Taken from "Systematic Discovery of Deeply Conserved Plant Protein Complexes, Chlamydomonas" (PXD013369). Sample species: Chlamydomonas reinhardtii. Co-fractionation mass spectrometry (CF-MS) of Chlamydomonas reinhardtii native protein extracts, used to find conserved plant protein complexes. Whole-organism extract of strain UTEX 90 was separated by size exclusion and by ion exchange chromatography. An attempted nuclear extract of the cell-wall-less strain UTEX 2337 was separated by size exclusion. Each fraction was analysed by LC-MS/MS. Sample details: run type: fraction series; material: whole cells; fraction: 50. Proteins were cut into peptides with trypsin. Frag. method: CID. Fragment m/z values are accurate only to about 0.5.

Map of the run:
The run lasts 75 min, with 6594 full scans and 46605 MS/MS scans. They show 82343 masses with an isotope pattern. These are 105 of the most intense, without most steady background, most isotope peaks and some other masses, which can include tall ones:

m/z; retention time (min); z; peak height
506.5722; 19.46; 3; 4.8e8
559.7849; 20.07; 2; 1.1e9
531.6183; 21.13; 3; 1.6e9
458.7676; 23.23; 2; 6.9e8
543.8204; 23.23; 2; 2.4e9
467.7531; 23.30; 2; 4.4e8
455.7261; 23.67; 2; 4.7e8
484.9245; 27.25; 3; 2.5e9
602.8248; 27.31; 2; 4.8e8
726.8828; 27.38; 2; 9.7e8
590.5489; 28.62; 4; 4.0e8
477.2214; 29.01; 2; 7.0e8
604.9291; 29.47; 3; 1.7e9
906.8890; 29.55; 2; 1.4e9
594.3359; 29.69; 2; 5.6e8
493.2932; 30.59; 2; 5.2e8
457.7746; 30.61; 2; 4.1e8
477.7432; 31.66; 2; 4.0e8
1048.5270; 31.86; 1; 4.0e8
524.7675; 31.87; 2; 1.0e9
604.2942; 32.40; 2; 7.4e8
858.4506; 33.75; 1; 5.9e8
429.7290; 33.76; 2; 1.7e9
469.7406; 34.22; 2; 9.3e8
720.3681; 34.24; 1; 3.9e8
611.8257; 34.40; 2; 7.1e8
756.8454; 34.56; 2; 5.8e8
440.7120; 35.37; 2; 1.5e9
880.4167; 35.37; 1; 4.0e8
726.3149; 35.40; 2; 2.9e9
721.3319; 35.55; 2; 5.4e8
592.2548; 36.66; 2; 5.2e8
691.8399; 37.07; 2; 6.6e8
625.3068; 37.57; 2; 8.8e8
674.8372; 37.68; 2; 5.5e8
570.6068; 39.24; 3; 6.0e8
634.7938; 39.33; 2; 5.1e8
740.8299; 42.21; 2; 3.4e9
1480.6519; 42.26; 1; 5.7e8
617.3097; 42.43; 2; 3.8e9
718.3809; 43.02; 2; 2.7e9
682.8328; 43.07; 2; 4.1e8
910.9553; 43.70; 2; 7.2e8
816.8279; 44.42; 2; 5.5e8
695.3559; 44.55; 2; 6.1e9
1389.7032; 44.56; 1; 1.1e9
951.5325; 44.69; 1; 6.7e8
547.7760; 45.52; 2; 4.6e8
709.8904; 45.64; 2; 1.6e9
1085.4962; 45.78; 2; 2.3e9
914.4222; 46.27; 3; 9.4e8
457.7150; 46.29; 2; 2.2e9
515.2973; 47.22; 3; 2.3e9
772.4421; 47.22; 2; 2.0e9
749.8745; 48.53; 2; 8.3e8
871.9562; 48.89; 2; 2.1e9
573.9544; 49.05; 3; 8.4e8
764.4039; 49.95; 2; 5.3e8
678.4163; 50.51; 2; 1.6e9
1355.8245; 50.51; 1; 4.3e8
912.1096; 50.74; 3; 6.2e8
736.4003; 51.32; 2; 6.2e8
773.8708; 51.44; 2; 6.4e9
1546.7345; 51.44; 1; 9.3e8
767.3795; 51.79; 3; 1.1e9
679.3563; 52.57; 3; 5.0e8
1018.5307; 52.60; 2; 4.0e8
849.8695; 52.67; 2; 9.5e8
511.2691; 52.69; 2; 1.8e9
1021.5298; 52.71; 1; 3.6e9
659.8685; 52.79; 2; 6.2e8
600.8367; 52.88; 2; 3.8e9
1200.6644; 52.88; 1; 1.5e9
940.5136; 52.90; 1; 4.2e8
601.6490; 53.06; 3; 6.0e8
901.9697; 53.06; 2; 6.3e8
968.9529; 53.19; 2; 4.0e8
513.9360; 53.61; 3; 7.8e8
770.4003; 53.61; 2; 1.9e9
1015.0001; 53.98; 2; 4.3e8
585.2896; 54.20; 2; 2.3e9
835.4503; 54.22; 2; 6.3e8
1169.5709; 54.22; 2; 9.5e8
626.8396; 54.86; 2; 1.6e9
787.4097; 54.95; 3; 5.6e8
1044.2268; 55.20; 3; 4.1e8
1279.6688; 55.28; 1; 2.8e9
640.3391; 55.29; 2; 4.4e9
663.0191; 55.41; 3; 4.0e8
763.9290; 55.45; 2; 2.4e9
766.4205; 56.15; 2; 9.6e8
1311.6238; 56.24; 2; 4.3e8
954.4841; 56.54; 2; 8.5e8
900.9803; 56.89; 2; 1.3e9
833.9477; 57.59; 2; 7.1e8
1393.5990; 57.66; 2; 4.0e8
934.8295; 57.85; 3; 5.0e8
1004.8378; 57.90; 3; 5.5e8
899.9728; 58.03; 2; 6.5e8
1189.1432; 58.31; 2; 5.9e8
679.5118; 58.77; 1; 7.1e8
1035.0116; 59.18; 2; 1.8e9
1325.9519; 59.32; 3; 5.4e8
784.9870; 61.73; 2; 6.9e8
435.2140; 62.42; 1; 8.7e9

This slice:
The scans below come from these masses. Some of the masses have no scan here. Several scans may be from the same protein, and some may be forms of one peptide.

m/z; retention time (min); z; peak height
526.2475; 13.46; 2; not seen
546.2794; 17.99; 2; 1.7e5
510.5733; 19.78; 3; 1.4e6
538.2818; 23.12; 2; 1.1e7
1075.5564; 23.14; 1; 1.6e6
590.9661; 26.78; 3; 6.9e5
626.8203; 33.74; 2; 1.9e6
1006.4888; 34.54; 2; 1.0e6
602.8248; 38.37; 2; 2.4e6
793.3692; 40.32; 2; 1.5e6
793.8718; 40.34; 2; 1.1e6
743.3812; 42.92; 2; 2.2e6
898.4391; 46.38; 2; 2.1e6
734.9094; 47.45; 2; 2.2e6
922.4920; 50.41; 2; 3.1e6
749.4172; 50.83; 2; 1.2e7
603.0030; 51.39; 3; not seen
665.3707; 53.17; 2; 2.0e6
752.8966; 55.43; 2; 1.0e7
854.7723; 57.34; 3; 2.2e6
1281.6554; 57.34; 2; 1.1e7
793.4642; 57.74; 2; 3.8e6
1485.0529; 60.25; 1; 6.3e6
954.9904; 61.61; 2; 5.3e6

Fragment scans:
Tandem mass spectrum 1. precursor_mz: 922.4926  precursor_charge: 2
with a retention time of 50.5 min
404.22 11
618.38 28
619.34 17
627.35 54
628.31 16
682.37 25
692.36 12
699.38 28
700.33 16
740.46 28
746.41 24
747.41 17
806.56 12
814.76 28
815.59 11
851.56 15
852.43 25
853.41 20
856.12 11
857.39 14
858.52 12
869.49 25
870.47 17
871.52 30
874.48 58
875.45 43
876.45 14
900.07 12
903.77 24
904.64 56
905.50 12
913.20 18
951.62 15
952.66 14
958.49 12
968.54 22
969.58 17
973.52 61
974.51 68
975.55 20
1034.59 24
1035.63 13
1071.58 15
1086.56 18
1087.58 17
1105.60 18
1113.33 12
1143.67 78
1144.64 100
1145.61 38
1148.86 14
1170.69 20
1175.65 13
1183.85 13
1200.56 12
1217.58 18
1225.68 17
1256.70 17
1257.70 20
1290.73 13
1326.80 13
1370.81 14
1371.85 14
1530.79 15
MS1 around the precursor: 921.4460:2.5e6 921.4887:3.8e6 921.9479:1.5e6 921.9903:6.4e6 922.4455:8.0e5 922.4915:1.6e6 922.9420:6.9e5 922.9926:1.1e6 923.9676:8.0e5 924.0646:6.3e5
Assigned peaks: 404.22 [y3 +NDR], 618.38 [y5 +TL], 746.41 [y6 +Q], 874.48 [y7 +Q], 973.52 [y8 +V], 1086.56 [y9 +I], 1143.67 [y10 +G], 1256.70 [y11 +I], 1370.81 [y12 +N], 699.38 [b6], 869.49 [b8 +GI], 968.54 [b9 +V], 857.39 [y7-17], 682.37 [b6-17], 851.56 [b8-18], 852.43 [b8-17], 951.62 [b9-17], 700.33 [b6 isotope], 870.47 [b8 isotope], 969.58 [b9 isotope], 1371.85 [y12 isotope]
Match: TLQENIGIVQQTLNDR isolated at M+2
Estimated confidence: weak, 55%
Competing matches: TLQEN[Deamidated]IGIVQQTLNDR isolated at M+1 (very weak, 30%); TLQ[Deamidated]ENIGIVQQTLNDR isolated at M+1 (very weak, 10%)
A deamidated peptide is hard to tell from a heavier isotope of the unmodified one.

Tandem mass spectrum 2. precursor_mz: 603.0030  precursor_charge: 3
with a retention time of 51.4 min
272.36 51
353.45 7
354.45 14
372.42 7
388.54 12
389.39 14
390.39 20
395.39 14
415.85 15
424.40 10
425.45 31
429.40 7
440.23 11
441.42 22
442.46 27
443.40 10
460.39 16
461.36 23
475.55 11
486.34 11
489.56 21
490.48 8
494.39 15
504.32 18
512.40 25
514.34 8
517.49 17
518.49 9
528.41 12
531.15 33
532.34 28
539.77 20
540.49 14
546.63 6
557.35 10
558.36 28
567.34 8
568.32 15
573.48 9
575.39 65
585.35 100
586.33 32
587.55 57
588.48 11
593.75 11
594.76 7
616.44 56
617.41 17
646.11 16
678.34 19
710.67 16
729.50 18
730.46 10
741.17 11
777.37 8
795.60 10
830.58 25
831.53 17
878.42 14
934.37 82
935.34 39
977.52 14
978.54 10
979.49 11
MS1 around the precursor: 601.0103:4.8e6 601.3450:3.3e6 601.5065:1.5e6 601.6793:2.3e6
Assigned peaks: 517.49 [y5], 616.44 [y6 +V], 729.50 [y7 +I], 830.58 [y8 +T], 678.34 [b7], 878.42 [b9 +EA], 977.52 [b10 +V], 489.56 [b10^2+], 539.77 [b11^2+ +T], 646.11 [b13^2+ +IV], 710.67 [b14^2+ +E], 795.60 [b16^2+ +GL], 587.55 [b12-18^2+], 617.41 [y6 isotope], 730.46 [y7 isotope], 831.53 [y8 isotope], 978.54 [b10 isotope]
Match: AGILAHDEAVTIVEGLAK
Estimated confidence: strong, 90%
Competing matches: none in contention

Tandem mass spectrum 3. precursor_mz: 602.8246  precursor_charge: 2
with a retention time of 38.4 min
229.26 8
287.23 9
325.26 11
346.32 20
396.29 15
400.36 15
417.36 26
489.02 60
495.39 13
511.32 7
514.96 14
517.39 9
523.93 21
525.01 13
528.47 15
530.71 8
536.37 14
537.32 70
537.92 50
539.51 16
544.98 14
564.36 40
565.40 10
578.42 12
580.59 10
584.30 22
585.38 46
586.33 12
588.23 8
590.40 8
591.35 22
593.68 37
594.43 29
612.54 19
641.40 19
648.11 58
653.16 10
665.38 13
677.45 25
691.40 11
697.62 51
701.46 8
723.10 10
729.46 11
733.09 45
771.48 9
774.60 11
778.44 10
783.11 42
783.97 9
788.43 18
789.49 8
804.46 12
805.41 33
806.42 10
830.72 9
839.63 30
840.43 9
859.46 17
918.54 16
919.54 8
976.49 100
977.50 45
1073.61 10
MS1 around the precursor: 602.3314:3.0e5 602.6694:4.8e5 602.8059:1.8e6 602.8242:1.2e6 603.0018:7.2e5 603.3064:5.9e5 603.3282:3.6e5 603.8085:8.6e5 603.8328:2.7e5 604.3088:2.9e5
Assigned peaks: 346.32 [y3 +GNR], 417.36 [y4 +A], 564.36 [y5 +F], 677.45 [y6 +L], 805.41 [y7 +Q], 918.54 [y8 +I], 523.93 [y9^2+ +Q], 287.23 [b3 +SAQ], 400.36 [b4 +I], 528.47 [b5 +Q], 641.40 [b6 +L], 788.43 [b7 +F], 859.46 [b8 +A], 511.32 [b5-17], 771.48 [b7-17], 593.68 [parent-18^2+], 565.40 [y5 isotope], 789.49 [b7 isotope], 806.42 [y7 isotope], 919.54 [y8 isotope]
Match: SAQIQLFAGNR
Estimated confidence: very strong, 99%
Competing matches: none in contention

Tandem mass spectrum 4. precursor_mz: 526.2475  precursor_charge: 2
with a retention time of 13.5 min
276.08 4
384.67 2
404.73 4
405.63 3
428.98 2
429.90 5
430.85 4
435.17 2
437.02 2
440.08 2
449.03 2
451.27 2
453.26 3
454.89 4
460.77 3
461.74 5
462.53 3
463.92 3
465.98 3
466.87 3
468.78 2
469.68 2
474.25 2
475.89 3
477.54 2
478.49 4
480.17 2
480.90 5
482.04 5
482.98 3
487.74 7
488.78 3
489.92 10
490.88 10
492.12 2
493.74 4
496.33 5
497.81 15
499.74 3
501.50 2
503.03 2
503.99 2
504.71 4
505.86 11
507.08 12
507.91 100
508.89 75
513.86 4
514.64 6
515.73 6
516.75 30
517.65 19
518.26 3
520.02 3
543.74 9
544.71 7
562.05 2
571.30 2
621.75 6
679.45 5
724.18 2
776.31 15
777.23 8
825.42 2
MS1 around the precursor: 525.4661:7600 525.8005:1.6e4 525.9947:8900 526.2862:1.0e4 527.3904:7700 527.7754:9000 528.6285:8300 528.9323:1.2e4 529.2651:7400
Assigned peaks: 776.31 [y6 or b6], 516.75 [parent-18^2+]
Match: FKPENC[Carbamidomethyl]EK
Estimated confidence: strong, 90%
Competing matches: none in contention

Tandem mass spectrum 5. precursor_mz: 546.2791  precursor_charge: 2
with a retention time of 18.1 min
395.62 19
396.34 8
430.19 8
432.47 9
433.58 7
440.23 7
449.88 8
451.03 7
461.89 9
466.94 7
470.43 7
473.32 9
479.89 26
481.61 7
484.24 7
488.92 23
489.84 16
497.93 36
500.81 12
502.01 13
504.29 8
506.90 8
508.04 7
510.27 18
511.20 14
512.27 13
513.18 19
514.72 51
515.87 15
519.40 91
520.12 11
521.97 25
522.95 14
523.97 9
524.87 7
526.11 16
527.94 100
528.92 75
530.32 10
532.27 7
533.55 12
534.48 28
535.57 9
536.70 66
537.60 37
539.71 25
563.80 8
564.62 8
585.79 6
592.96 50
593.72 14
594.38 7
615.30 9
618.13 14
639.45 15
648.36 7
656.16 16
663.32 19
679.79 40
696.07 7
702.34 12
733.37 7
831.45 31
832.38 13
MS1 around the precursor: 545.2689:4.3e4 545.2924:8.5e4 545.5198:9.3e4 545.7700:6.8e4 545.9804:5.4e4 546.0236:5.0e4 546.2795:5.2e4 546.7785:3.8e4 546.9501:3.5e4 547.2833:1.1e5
Assigned peaks: 430.19 [y4], 615.30 [y6 +GQ], 702.34 [y7 +S], 831.45 [y8 +E], 733.37 [b7], 832.38 [y8 isotope]
Match: LM[Oxidation]ESGQALAR
Estimated confidence: strong, 90%
Competing matches: none in contention

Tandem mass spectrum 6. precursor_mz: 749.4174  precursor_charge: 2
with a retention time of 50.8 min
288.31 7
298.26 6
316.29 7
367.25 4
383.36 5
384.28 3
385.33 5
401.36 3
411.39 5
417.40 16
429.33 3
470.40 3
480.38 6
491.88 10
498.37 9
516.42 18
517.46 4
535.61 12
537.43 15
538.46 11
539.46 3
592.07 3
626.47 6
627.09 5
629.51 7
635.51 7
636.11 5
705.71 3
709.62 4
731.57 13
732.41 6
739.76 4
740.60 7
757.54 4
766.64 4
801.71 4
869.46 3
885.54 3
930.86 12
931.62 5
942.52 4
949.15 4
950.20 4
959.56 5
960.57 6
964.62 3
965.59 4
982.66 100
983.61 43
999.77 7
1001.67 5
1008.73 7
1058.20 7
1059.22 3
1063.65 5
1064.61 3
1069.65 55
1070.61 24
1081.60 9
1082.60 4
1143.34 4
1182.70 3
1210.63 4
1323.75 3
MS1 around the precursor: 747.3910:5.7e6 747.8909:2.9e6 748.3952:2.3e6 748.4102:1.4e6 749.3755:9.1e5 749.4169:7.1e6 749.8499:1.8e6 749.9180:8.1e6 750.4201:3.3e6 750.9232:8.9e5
Assigned peaks: 417.40 [y3 +ELR], 629.51 [y5 +LV], 757.54 [y6 +Q], 885.54 [y7 +Q], 982.66 [y8 +P], 491.88 [y8^2+], 1069.65 [y9 +S], 535.61 [y9^2+], 592.07 [y10^2+ +L], 635.51 [y11^2+ +S], 316.29 [b3 +LDS], 429.33 [b4 +L], 869.46 [b8], 1081.60 [b10 +LV], 1210.63 [b11 +E], 1323.75 [b12 +L], 298.26 [b3-18], 411.39 [b4-18], 1063.65 [b10-18], 401.36 [a4], 498.37 [b5-18 or y4-18], 516.42 [y4 or b5], 983.61 [y8 isotope], 1070.61 [y9 isotope], 1082.60 [b10 isotope]
Match: LDSLSPQQLVELR
Estimated confidence: very strong, 99%
Competing matches: none in contention

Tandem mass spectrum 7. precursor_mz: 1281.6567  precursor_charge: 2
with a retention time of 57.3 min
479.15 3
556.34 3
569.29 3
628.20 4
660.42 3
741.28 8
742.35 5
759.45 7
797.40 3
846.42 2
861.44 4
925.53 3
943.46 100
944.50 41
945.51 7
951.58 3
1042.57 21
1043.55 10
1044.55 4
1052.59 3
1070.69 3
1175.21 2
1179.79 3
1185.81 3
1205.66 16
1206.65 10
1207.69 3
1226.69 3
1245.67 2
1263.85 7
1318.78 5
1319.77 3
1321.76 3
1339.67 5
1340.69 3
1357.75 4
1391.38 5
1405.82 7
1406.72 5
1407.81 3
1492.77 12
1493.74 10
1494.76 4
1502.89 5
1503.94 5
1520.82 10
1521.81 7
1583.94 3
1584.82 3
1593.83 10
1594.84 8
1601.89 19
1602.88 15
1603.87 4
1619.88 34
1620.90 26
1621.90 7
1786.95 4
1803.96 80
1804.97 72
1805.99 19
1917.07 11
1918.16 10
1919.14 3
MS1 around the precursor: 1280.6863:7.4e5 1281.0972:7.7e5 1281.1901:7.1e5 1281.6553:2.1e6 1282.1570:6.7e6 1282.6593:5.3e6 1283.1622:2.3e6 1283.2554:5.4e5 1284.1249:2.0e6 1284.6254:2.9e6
Assigned peaks: 660.42 [y6], 846.42 [y8 +GE], 943.46 [y9 +P], 1042.57 [y10 +V], 1205.66 [y11 +Y], 1318.78 [y12 +L], 1405.82 [y13 +S], 1492.77 [y14 +S], 1593.83 [y15 +T], 797.40 [y15^2+], 1803.96 [y17 +PL], 1917.07 [y18 +L], 759.45 [b7], 1070.69 [b10 +PLT], 1357.75 [b13 +SSL], 1520.82 [b14 +Y], 1619.88 [b15 +V], 925.53 [y9-18], 1786.95 [y17-17], 628.20 [b6-18], 741.28 [b7-18], 951.58 [b9-18], 1052.59 [b10-18], 1226.69 [b12-18], 1339.67 [b13-18], 1502.89 [b14-18], 1601.89 [b15-18], 944.50 [y9 isotope], 1043.55 [y10 isotope], 1206.65 [y11 isotope], 1319.77 [y12 isotope], 1406.72 [y13 isotope], 1493.74 [y14 isotope], 1503.94 [b14-18 isotope], 1521.81 [b14 isotope], 1594.84 [y15 isotope], 1620.90 [b15 isotope], 1804.97 [y17 isotope], 1918.16 [y18 isotope]
Match: EGQSIMLPLTSSLYVPGEVADVEK
Estimated confidence: strong, 90%
Competing matches: none in contention

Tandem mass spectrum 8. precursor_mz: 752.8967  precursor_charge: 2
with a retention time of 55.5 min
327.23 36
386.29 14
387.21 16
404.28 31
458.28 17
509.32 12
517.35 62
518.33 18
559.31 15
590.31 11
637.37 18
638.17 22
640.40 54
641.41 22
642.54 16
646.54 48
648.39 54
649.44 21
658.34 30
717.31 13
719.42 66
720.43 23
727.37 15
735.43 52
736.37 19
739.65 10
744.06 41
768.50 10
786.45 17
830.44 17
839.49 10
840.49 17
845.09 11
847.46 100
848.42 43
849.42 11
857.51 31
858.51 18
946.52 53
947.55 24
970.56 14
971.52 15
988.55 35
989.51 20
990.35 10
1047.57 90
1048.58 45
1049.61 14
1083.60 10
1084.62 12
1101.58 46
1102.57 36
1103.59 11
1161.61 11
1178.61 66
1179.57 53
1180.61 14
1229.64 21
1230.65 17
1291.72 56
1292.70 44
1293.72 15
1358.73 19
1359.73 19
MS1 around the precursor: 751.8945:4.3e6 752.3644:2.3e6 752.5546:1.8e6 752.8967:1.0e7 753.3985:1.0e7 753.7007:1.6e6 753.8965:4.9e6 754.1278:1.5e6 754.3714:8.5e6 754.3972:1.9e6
Assigned peaks: 404.28 [y3 +QEK], 517.35 [y4 +L], 648.39 [y5 +M], 719.42 [y6 +A], 847.46 [y7 +Q], 946.52 [y8 +V], 1047.57 [y9 +T], 1178.61 [y10 +M], 1291.72 [y11 +L], 646.54 [y11^2+], 327.23 [b3 +NVL], 458.28 [b4 +M], 559.31 [b5 +T], 658.34 [b6 +V], 786.45 [b7 +Q], 857.51 [b8 +A], 988.55 [b9 +M], 1101.58 [b10 +L], 1229.64 [b11 +Q], 1358.73 [b12 +E], 386.29 [y3-18], 387.21 [y3-17], 830.44 [y7-17], 1161.61 [y10-17], 640.40 [b6-18], 768.50 [b7-18], 839.49 [b8-18], 840.49 [b8-17], 970.56 [b9-18], 971.52 [b9-17], 1083.60 [b10-18], 1084.62 [b10-17], 744.06 [parent-18^2+], 518.33 [y4 isotope], 649.44 [y5 isotope], 720.43 [y6 isotope], 848.42 [y7 isotope], 858.51 [b8 isotope], 947.55 [y8 isotope], 989.51 [b9 isotope], 1048.58 [y9 isotope], 1102.57 [b10 isotope], 1179.57 [y10 isotope], 1230.65 [b11 isotope], 1292.70 [y11 isotope], 1359.73 [b12 isotope]
Match: NVLMTVQAMLQEK
Estimated confidence: very strong, 99%
Competing matches: none in contention

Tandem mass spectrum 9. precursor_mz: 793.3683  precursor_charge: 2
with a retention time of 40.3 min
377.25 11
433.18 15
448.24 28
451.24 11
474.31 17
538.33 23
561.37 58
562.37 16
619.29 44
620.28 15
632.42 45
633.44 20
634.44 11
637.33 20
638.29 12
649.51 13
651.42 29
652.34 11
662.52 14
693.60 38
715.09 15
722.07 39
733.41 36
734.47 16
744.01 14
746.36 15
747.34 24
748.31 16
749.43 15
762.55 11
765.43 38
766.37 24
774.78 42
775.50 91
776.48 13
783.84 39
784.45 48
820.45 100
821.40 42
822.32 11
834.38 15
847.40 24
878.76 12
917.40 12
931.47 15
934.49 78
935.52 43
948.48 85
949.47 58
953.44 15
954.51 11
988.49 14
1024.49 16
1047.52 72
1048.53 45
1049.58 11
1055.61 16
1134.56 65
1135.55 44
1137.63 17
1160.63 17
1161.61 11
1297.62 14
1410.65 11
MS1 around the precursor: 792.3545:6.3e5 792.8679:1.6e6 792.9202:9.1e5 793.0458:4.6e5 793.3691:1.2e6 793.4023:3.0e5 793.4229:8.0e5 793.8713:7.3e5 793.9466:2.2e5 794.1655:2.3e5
Assigned peaks: 474.31 [y4], 561.37 [y5 +S], 632.42 [y6 +A], 733.41 [y7 +T], 820.45 [y8 +S], 948.48 [y9 +Q], 1134.56 [y10 +W], 1297.62 [y11 +Y], 649.51 [y11^2+], 451.24 [b4], 637.33 [b5 +W], 765.43 [b6 +Q], 953.44 [b8 +ST], 1024.49 [b9 +A], 1410.65 [b13], 931.47 [y9-17], 433.18 [b4-18], 619.29 [b5-18], 747.34 [b6-18], 834.38 [b7-18], 783.84 [parent-18^2+], 562.37 [y5 isotope], 620.28 [b5-18 isotope], 633.44 [y6 isotope], 734.47 [y7 isotope], 766.37 [b6 isotope], 821.40 [y8 isotope], 949.47 [y9 isotope], 954.51 [b8 isotope], 1135.55 [y10 isotope]
Match: ESAYWQSTASDAIR isolated at M+1
Estimated confidence: very strong, 99%
Competing matches: none in contention

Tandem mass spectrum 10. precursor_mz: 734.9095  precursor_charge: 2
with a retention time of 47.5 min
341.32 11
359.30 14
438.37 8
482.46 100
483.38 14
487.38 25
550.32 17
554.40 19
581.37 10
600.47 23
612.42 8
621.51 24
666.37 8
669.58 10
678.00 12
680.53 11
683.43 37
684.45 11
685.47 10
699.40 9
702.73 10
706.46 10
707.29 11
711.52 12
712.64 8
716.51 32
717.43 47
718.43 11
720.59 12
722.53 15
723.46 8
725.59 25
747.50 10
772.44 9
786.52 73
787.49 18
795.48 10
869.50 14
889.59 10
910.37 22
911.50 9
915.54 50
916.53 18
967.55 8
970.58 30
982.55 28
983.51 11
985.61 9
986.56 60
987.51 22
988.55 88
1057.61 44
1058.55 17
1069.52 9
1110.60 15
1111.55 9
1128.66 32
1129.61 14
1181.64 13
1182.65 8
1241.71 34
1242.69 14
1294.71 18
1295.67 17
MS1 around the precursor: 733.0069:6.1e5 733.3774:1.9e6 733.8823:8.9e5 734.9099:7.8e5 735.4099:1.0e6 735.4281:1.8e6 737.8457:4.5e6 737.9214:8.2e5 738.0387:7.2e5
Assigned peaks: 359.30 [y3 +ALR], 487.38 [y4 +Q], 600.47 [y5 +I], 786.52 [y7 +GE], 915.54 [y8 +E], 986.56 [y9 +A], 1057.61 [y10 +A], 1128.66 [y11 +A], 1241.71 [y12 +L], 621.51 [y12^2+], 341.32 [b3 +VQL], 483.38 [b5 +AA], 554.40 [b6 +A], 683.43 [b7 +E], 869.50 [b9 +GE], 982.55 [b10 +I], 1110.60 [b11 +Q], 1181.64 [b12 +A], 1294.71 [b13 +L], 612.42 [y12-18^2+], 666.37 [b7-17], 684.45 [b7 isotope], 787.49 [y7 isotope], 916.53 [y8 isotope], 983.51 [b10 isotope], 987.51 [y9 isotope], 1058.55 [y10 isotope], 1111.55 [b11 isotope], 1129.61 [y11 isotope], 1182.65 [b12 isotope], 1242.69 [y12 isotope], 1295.67 [b13 isotope]
Match: VQLAAAEGEIQALR
Estimated confidence: very strong, 99%
Competing matches: none in contention

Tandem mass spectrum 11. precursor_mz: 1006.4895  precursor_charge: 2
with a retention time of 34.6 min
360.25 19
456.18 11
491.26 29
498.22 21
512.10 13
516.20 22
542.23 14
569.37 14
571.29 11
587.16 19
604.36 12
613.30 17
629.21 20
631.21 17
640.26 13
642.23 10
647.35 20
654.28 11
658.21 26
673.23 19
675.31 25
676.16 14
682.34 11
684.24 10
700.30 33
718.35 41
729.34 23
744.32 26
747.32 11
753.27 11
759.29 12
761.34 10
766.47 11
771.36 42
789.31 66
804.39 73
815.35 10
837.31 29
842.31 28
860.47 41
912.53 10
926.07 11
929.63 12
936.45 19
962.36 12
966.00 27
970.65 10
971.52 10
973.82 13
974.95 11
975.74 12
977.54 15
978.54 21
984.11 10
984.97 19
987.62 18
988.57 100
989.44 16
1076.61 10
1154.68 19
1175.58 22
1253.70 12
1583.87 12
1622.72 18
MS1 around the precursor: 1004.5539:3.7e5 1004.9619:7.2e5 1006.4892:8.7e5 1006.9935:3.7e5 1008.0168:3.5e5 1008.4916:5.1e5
Assigned peaks: 766.47 [y7], 837.31 [y8 +A], 936.45 [y9 +V], 1154.68 [y11 +FA], 1253.70 [y12 +V], 1583.87 [y16], 759.29 [b8], 1076.61 [b11 +VFA], 1175.58 [b12 +V], 1622.72 [b16], 988.57 [b10-17], 989.44 [b10-17 isotope]
Match: KTQAGGTDVFAVAC[Carbamidomethyl]TDGSVK
Estimated confidence: strong, 90%
Competing matches: none in contention

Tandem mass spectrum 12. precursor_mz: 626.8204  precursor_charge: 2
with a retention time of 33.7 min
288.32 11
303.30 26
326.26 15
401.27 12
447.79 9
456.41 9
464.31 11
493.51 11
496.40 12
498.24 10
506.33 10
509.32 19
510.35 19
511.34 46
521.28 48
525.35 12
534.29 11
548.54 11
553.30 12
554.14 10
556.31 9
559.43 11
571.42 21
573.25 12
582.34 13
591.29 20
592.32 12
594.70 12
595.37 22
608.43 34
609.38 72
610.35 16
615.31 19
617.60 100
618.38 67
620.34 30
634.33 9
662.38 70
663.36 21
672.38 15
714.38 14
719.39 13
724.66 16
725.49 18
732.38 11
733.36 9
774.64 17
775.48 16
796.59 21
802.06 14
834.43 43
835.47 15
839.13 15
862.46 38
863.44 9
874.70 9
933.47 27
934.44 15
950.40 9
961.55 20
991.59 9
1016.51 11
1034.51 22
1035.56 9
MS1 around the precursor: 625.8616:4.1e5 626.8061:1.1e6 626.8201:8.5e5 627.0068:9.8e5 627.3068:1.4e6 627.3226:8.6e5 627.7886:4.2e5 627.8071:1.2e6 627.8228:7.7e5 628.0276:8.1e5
Assigned peaks: 303.30 [y2 +KR], 662.38 [y5 +PFD], 862.46 [y7 +SL], 991.59 [y8 +E], 496.40 [y8^2+], 591.29 [b5], 950.40 [b8 +PFD], 401.27 [y3-17], 573.25 [b5-18], 933.47 [b8-17], 617.60 [parent-18^2+], 663.36 [y5 isotope], 863.44 [y7 isotope], 934.44 [b8-17 isotope]
Match: FNESLPFDKR
Estimated confidence: very strong, 99%
Competing matches: none in contention

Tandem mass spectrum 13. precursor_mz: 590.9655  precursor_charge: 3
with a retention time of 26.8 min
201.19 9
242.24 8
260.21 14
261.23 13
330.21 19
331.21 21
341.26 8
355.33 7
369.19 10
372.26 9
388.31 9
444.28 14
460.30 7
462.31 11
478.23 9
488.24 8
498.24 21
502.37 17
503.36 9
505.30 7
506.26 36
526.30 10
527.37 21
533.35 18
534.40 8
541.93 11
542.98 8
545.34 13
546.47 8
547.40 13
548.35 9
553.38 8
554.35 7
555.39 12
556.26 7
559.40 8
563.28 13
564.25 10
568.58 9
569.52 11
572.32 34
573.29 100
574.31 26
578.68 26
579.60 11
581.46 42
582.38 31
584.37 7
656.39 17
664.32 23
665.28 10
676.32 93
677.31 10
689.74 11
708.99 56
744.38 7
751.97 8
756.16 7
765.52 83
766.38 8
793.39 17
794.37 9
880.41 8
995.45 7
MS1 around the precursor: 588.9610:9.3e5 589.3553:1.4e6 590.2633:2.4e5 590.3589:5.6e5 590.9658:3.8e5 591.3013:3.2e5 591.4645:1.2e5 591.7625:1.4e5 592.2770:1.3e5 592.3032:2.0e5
Assigned peaks: 341.26 [y3 +PPK], 572.32 [y6 +SGS], 744.38 [y8 +GD], 708.99 [y14^2+], 765.52 [y15^2+ +I], 553.38 [y16^3+ +K], 242.24 [b2 +LK], 355.33 [b3 +I], 676.32 [b6 +PSH], 677.31 [b6 isotope]
Match: LKIPSHMGYGDSGSPPK
Estimated confidence: strong, 90%
Competing matches: none in contention

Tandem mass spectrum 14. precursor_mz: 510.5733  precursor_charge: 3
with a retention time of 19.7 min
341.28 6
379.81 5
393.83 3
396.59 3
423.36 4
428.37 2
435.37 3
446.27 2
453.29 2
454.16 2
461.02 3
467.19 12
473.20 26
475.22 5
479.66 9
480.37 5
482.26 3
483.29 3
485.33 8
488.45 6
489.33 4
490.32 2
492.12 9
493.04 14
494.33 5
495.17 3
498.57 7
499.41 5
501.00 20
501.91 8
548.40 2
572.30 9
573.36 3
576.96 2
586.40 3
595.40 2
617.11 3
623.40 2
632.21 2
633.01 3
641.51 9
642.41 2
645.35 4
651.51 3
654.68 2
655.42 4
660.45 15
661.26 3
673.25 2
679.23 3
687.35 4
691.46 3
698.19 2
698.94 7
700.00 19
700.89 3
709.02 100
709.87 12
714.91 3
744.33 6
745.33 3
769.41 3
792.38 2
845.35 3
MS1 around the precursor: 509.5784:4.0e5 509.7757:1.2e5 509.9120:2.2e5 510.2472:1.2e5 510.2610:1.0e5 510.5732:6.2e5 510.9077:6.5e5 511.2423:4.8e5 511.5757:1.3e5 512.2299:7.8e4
Against scan 13, this peptide measures about 241.18 Da lighter. Recurring here: that scan's y3, y6, y8 and y14^2+. Shifted by that mass, divided by the ion's charge: scan 13's y16^3+ to 473.20 (y14^3+ here).
Assigned peaks: 341.28 [y3 +PPK], 428.37 [y4 +S], 485.33 [y5 +G], 572.30 [y6 +S], 687.35 [y7 +D], 744.33 [y8 +G], 660.45 [y13^2+], 709.02 [y14^2+ +P], 473.20 [y14^3+], 623.40 [b6], 479.66 [b9^2+ +YGD], 700.00 [y14-18^2+], 467.19 [y5-18 or y14-18^3+], 573.36 [y6 isotope], 745.33 [y8 isotope]
Match: IPSHMGYGDSGSPPK
Estimated confidence: very strong, 99%
Competing matches: none in contention

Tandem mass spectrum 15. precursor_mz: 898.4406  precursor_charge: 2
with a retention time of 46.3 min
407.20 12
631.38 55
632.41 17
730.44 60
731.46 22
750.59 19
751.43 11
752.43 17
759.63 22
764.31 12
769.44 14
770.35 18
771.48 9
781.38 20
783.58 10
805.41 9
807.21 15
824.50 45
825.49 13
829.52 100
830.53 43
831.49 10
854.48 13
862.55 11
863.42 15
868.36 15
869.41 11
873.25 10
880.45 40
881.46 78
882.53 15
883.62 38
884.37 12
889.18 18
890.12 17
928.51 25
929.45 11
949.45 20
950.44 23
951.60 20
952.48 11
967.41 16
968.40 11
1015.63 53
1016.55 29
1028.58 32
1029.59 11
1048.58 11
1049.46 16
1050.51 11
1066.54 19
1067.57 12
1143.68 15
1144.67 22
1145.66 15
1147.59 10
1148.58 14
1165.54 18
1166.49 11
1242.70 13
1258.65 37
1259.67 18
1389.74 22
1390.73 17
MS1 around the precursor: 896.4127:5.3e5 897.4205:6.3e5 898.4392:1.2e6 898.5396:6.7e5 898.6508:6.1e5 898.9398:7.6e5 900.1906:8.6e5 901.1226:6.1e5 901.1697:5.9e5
Assigned peaks: 631.38 [y6], 730.44 [y7 +V], 829.52 [y8 +V], 928.51 [y9 +V], 1015.63 [y10 +S], 1144.67 [y11 +E], 1258.65 [y12 +N], 1389.74 [y13 +M], 759.63 [y14^2+ +Q], 407.20 [b3 +FMQ], 781.38 [b6 +MNE], 868.36 [b7 +S], 967.41 [b8 +V], 1066.54 [b9 +V], 1165.54 [b10 +V], 764.31 [b6-17], 949.45 [b8-18], 950.44 [b8-17], 1048.58 [b9-18], 1049.46 [b9-17], 1147.59 [b10-18], 1148.58 [b10-17], 632.41 [y6 isotope], 731.46 [y7 isotope], 830.53 [y8 isotope], 929.45 [y9 isotope], 968.40 [b8 isotope], 1016.55 [y10 isotope], 1050.51 [b9-17 isotope], 1067.57 [b9 isotope], 1145.66 [y11 isotope], 1166.49 [b10 isotope], 1259.67 [y12 isotope], 1390.73 [y13 isotope]
Match: FMQMNESVVVDQAAVK
Estimated confidence: very strong, 99%
Competing matches: none in contention

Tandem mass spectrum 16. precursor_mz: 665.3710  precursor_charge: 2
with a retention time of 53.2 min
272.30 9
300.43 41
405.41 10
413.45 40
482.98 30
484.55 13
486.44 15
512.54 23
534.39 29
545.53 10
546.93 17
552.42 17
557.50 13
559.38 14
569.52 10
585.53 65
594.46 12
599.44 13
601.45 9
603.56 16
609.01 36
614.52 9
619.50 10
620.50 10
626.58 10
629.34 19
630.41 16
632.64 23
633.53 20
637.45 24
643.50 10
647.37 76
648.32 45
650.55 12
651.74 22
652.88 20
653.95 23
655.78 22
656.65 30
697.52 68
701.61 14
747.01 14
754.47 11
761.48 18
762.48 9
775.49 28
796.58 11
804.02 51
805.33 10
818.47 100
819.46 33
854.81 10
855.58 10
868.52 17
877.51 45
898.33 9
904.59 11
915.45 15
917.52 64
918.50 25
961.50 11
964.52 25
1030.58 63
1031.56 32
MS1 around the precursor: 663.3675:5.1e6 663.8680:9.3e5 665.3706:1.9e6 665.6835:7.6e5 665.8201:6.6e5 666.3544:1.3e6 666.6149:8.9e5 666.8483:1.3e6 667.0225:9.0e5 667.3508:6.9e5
Assigned peaks: 405.41 [y3 +VMR], 534.39 [y4 +E], 761.48 [y6 +QV], 818.47 [y7 +G], 917.52 [y8 +V], 1030.58 [y9 +L], 609.01 [y10^2+ +W], 300.43 [b2 +LW], 413.45 [b3 +L], 512.54 [b4 +V], 569.52 [b5 +G], 697.52 [b6 +Q], 796.58 [b7 +V], 272.30 [a2], 656.65 [parent-18^2+], 762.48 [y6 isotope], 819.46 [y7 isotope], 918.50 [y8 isotope], 1031.56 [y9 isotope]
Match: LWLVGQVEVMR
Estimated confidence: very strong, 99%
Competing matches: none in contention

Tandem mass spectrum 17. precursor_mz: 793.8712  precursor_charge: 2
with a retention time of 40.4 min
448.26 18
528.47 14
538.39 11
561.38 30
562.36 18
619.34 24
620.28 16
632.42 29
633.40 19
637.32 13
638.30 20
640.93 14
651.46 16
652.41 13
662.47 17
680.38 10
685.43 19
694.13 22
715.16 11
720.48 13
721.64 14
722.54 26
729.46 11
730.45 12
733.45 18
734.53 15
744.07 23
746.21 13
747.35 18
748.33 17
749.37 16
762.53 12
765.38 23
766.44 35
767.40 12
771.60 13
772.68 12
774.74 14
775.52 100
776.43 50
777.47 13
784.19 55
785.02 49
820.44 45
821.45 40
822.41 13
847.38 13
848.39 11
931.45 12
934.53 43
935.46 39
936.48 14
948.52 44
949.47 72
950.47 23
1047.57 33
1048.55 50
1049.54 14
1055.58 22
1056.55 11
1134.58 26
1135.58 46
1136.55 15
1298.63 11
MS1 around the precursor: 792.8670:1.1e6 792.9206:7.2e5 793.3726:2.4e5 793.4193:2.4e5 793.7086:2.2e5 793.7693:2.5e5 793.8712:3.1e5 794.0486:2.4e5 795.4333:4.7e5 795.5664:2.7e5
Assigned peaks: 561.38 [y5], 632.42 [y6 +A], 733.45 [y7 +T], 820.44 [y8 +S], 948.52 [y9 +Q], 1134.58 [y10 +W], 637.32 [b5], 765.38 [b6 +Q], 931.45 [y9-17], 619.34 [b5-18], 747.35 [b6-18], 784.19 [parent-18^2+]
Match: ESAYWQSTASDAIR isolated at M+2
Estimated confidence: strong, 90%
Competing matches: none in contention

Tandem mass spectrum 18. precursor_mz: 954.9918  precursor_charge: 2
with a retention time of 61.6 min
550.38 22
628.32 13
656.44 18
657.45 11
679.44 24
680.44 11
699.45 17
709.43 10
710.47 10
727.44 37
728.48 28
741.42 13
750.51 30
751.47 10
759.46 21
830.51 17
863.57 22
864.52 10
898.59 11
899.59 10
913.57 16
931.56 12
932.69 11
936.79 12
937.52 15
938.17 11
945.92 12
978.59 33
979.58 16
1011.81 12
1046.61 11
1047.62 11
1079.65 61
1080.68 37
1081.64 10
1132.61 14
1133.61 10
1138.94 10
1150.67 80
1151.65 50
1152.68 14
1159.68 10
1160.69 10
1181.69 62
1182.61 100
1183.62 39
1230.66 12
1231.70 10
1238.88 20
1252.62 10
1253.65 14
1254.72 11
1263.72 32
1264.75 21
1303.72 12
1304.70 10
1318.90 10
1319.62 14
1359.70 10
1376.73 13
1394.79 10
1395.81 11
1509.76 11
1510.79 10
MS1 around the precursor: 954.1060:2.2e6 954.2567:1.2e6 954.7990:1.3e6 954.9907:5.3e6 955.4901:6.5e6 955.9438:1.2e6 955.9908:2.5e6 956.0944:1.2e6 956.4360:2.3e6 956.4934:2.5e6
Assigned peaks: 550.38 [y4], 679.44 [y5 +E], 750.51 [y6 +A], 863.57 [y7 +L], 978.59 [y8 +D], 1079.65 [y9 +T], 1150.67 [y10 +A], 1263.72 [y11 +L], 1394.79 [y12 +M], 1509.76 [y13 +D], 759.46 [b8], 830.51 [b9 +A], 931.56 [b10 +T], 1046.61 [b11 +D], 1159.68 [b12 +L], 1230.66 [b13 +A], 1359.70 [b14 +E], 1132.61 [y10-18], 628.32 [b7-18], 741.42 [b8-18], 913.57 [b10-18], 945.92 [parent-18^2+], 680.44 [y5 isotope], 751.47 [y6 isotope], 864.52 [y7 isotope], 979.58 [y8 isotope], 1080.68 [y9 isotope], 1151.65 [y10 isotope], 1231.70 [b13 isotope], 1264.75 [y11 isotope], 1395.81 [y12 isotope], 1510.79 [y13 isotope]
Match: AGLSADMLATDLAEYLVR
Estimated confidence: very strong, 99%
Competing matches: none in contention

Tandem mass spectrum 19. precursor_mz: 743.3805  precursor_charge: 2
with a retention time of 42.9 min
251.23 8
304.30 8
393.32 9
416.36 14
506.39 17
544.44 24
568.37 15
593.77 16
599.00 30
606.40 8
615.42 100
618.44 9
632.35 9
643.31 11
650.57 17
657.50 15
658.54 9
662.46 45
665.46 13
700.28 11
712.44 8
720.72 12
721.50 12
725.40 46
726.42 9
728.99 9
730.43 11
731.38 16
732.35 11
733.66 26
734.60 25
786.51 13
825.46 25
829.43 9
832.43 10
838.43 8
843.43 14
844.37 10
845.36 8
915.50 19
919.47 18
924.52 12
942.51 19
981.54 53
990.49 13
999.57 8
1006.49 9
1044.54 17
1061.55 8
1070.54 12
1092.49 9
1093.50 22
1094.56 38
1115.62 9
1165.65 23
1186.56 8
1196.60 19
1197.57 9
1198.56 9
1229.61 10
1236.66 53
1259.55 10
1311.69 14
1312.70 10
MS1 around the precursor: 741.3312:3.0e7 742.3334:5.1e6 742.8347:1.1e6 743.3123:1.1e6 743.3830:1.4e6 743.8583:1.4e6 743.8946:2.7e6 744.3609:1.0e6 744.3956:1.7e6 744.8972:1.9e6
Assigned peaks: 416.36 [y3 +QLR], 544.44 [y4 +Q], 657.50 [y5 +L], 786.51 [y6 +E], 915.50 [y7 +E], 1044.54 [y8 +E], 1115.62 [y9 +A], 1186.56 [y10 +A], 700.28 [b7], 829.43 [b8 +E], 942.51 [b9 +L], 1070.54 [b10 +Q], 1311.69 [b12 +QL], 924.52 [b9-18], 1312.70 [b12 isotope]
Match: VAEAAEEELQQLR
Estimated confidence: very strong, 99%
Competing matches: none in contention

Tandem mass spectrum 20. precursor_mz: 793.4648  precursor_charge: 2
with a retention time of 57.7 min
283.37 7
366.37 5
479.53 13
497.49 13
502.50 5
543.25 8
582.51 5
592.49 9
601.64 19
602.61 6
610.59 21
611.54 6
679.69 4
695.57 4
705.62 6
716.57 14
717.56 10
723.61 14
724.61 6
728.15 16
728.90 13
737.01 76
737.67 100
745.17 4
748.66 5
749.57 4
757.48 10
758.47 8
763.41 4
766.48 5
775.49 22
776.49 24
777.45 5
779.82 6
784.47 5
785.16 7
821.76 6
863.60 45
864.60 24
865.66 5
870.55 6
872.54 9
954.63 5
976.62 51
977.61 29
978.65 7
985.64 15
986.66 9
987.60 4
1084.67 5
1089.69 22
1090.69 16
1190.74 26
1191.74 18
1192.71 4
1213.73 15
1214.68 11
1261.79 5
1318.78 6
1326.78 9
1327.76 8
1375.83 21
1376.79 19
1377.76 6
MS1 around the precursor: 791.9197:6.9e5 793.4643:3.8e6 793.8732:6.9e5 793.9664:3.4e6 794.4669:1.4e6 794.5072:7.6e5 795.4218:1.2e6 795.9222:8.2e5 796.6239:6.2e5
Assigned peaks: 502.50 [y4], 601.64 [y5 +V], 716.57 [y6 +D], 863.60 [y7 +F], 976.62 [y8 +I], 1089.69 [y9 +L], 1190.74 [y10 +T], 1261.79 [y11 +A], 1318.78 [y12 +G], 1375.83 [y13 +G], 737.01 [y14^2+ +P], 497.49 [b6], 610.59 [b7 +L], 723.61 [b8 +I], 870.55 [b9 +F], 985.64 [b10 +D], 1084.67 [b11 +V], 1213.73 [b12 +E], 1326.78 [b13 +L], 728.15 [y14-18^2+], 479.53 [b6-18], 592.49 [b7-18], 705.62 [b8-18], 582.51 [a7], 695.57 [a8], 784.47 [parent-18^2+], 602.61 [y5 isotope], 611.54 [b7 isotope], 724.61 [b8 isotope], 864.60 [y7 isotope], 977.61 [y8 isotope], 986.66 [b10 isotope], 1090.69 [y9 isotope], 1191.74 [y10 isotope], 1214.68 [b12 isotope], 1327.76 [b13 isotope], 1376.79 [y13 isotope]
Match: IPGGATLIFDVELIK
Estimated confidence: very strong, 99%
Competing matches: none in contention

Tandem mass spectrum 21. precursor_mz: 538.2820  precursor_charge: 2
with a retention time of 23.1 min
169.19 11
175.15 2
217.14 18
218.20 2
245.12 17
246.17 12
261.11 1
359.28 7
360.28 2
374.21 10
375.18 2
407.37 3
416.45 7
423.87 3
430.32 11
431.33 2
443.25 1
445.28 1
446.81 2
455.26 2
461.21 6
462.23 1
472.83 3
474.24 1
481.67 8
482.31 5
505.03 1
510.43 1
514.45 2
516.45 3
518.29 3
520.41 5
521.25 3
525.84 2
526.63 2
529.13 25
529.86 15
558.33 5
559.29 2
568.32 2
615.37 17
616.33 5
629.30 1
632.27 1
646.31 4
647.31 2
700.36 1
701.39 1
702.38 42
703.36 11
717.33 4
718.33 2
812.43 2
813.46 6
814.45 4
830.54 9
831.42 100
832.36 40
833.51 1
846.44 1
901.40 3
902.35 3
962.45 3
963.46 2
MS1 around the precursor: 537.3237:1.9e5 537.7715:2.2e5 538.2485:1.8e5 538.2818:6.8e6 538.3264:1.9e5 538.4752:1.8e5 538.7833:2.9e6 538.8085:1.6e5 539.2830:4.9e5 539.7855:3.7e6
Compared with scan 5, this peptide measures about 15.99 Da lighter. Recurring here: that scan's y4, y6, y7 and y8. Shifted by that mass: that scan's b7 to 717.33.
Assigned peaks: 175.15 [y1 +R], 246.17 [y2 +A], 359.28 [y3 +L], 430.32 [y4 +A], 558.33 [y5 +Q], 615.37 [y6 +G], 702.38 [y7 +S], 831.42 [y8 +E], 416.45 [y8^2+], 962.45 [y9 +M], 481.67 [y9^2+], 245.12 [b2 +LM], 374.21 [b3 +E], 461.21 [b4 +S], 518.29 [b5 +G], 646.31 [b6 +Q], 717.33 [b7 +A], 830.54 [b8 +L], 901.40 [b9 +A], 217.14 [a2], 529.13 [parent-18^2+], 360.28 [y3 isotope], 375.18 [b3 isotope], 431.33 [y4 isotope], 462.23 [b4 isotope], 559.29 [y5 isotope], 616.33 [y6 isotope], 647.31 [b6 isotope], 703.36 [y7 isotope], 718.33 [b7 isotope], 832.36 [y8 isotope], 963.46 [y9 isotope]
Match: LMESGQALAR
Estimated confidence: very strong, 99%
Competing matches: none in contention

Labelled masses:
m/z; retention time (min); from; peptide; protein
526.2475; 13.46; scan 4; FKPENC[Carbamidomethyl]EK; peptidylprolyl isomerase (A8J746)
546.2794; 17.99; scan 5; LM[Oxidation]ESGQALAR; Prefoldin subunit 5 (A0A2K3D482)
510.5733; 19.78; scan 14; IPSHMGYGDSGSPPK; peptidylprolyl isomerase (A8J746)
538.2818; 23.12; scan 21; LMESGQALAR; Prefoldin subunit 5 (A0A2K3D482)
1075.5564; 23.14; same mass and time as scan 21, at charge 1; LMESGQALAR; Prefoldin subunit 5 (A0A2K3D482)
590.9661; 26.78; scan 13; LKIPSHMGYGDSGSPPK; peptidylprolyl isomerase (A8J746)
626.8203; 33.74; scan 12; FNESLPFDKR; ARG7
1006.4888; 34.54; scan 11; KTQAGGTDVFAVAC[Carbamidomethyl]TDGSVK; Intraflagellar transport protein 80 (A5Z0S9)
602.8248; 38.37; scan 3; SAQIQLFAGNR; Intraflagellar transport protein 80 (A5Z0S9)
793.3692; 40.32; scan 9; ESAYWQSTASDAIR isolated at M+1; RING-type E3 ubiquitin transferase (A0A2K3E4D2)
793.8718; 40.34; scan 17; ESAYWQSTASDAIR isolated at M+2; RING-type E3 ubiquitin transferase (A0A2K3E4D2)
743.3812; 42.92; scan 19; VAEAAEEELQQLR; RING-type E3 ubiquitin transferase (A0A2K3E4D2)
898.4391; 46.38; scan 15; FMQMNESVVVDQAAVK; Intraflagellar transport protein 80 (A5Z0S9)
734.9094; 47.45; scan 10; VQLAAAEGEIQALR; RING-type E3 ubiquitin transferase (A0A2K3E4D2)
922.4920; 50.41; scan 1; TLQENIGIVQQTLNDR isolated at M+2 (uncertain); Prefoldin subunit 5 (A0A2K3D482)
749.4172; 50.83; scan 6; LDSLSPQQLVELR; Prefoldin subunit 5 (A0A2K3D482)
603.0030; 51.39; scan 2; AGILAHDEAVTIVEGLAK; ARG7
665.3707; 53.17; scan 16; LWLVGQVEVMR; ARG7
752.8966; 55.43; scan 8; NVLMTVQAMLQEK; Prefoldin subunit 5 (A0A2K3D482)
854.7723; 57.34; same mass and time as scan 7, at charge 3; EGQSIMLPLTSSLYVPGEVADVEK; Prefoldin subunit 5 (A0A2K3D482)
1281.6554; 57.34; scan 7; EGQSIMLPLTSSLYVPGEVADVEK; Prefoldin subunit 5 (A0A2K3D482)
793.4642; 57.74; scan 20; IPGGATLIFDVELIK; peptidylprolyl isomerase (A8J746)
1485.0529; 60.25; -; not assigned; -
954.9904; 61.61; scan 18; AGLSADMLATDLAEYLVR; ARG7

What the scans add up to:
- Scans 1, 5, 6, 7, 8 and 21: 5 peptides of Prefoldin subunit 5 (CHLRE_12g523150v5, A0A2K3D482). These scans cover residues 10-22, 32-41, 61-84, 112-127 and 129-141 of its 149 residues.
- Scans 2, 12, 16 and 18: 4 peptides of Argininosuccinate lyase (ARG7, P22675). These scans cover residues 31-40, 59-76, 130-140 and 370-387 of its 473 residues.
- Scans 3, 11 and 15: 3 peptides of Intraflagellar transport protein 80 (CHLRE_03g204150v5, A5Z0S9). These scans cover residues 69-88, 555-565 and 730-745 of its 765 residues.
- Scans 4, 13, 14 and 20: 4 peptides of peptidylprolyl isomerase (CHLRE_11g479050v5, A8J746). These scans cover residues 41-48 and 108-139 of its 143 residues.
- Scans 9, 10, 17 and 19: 3 peptides of RING-type E3 ubiquitin transferase (CHLRE_02g142286v5, A0A2K3E4D2). These scans cover residues 708-721, 769-781 and 907-920 of its 1029 residues.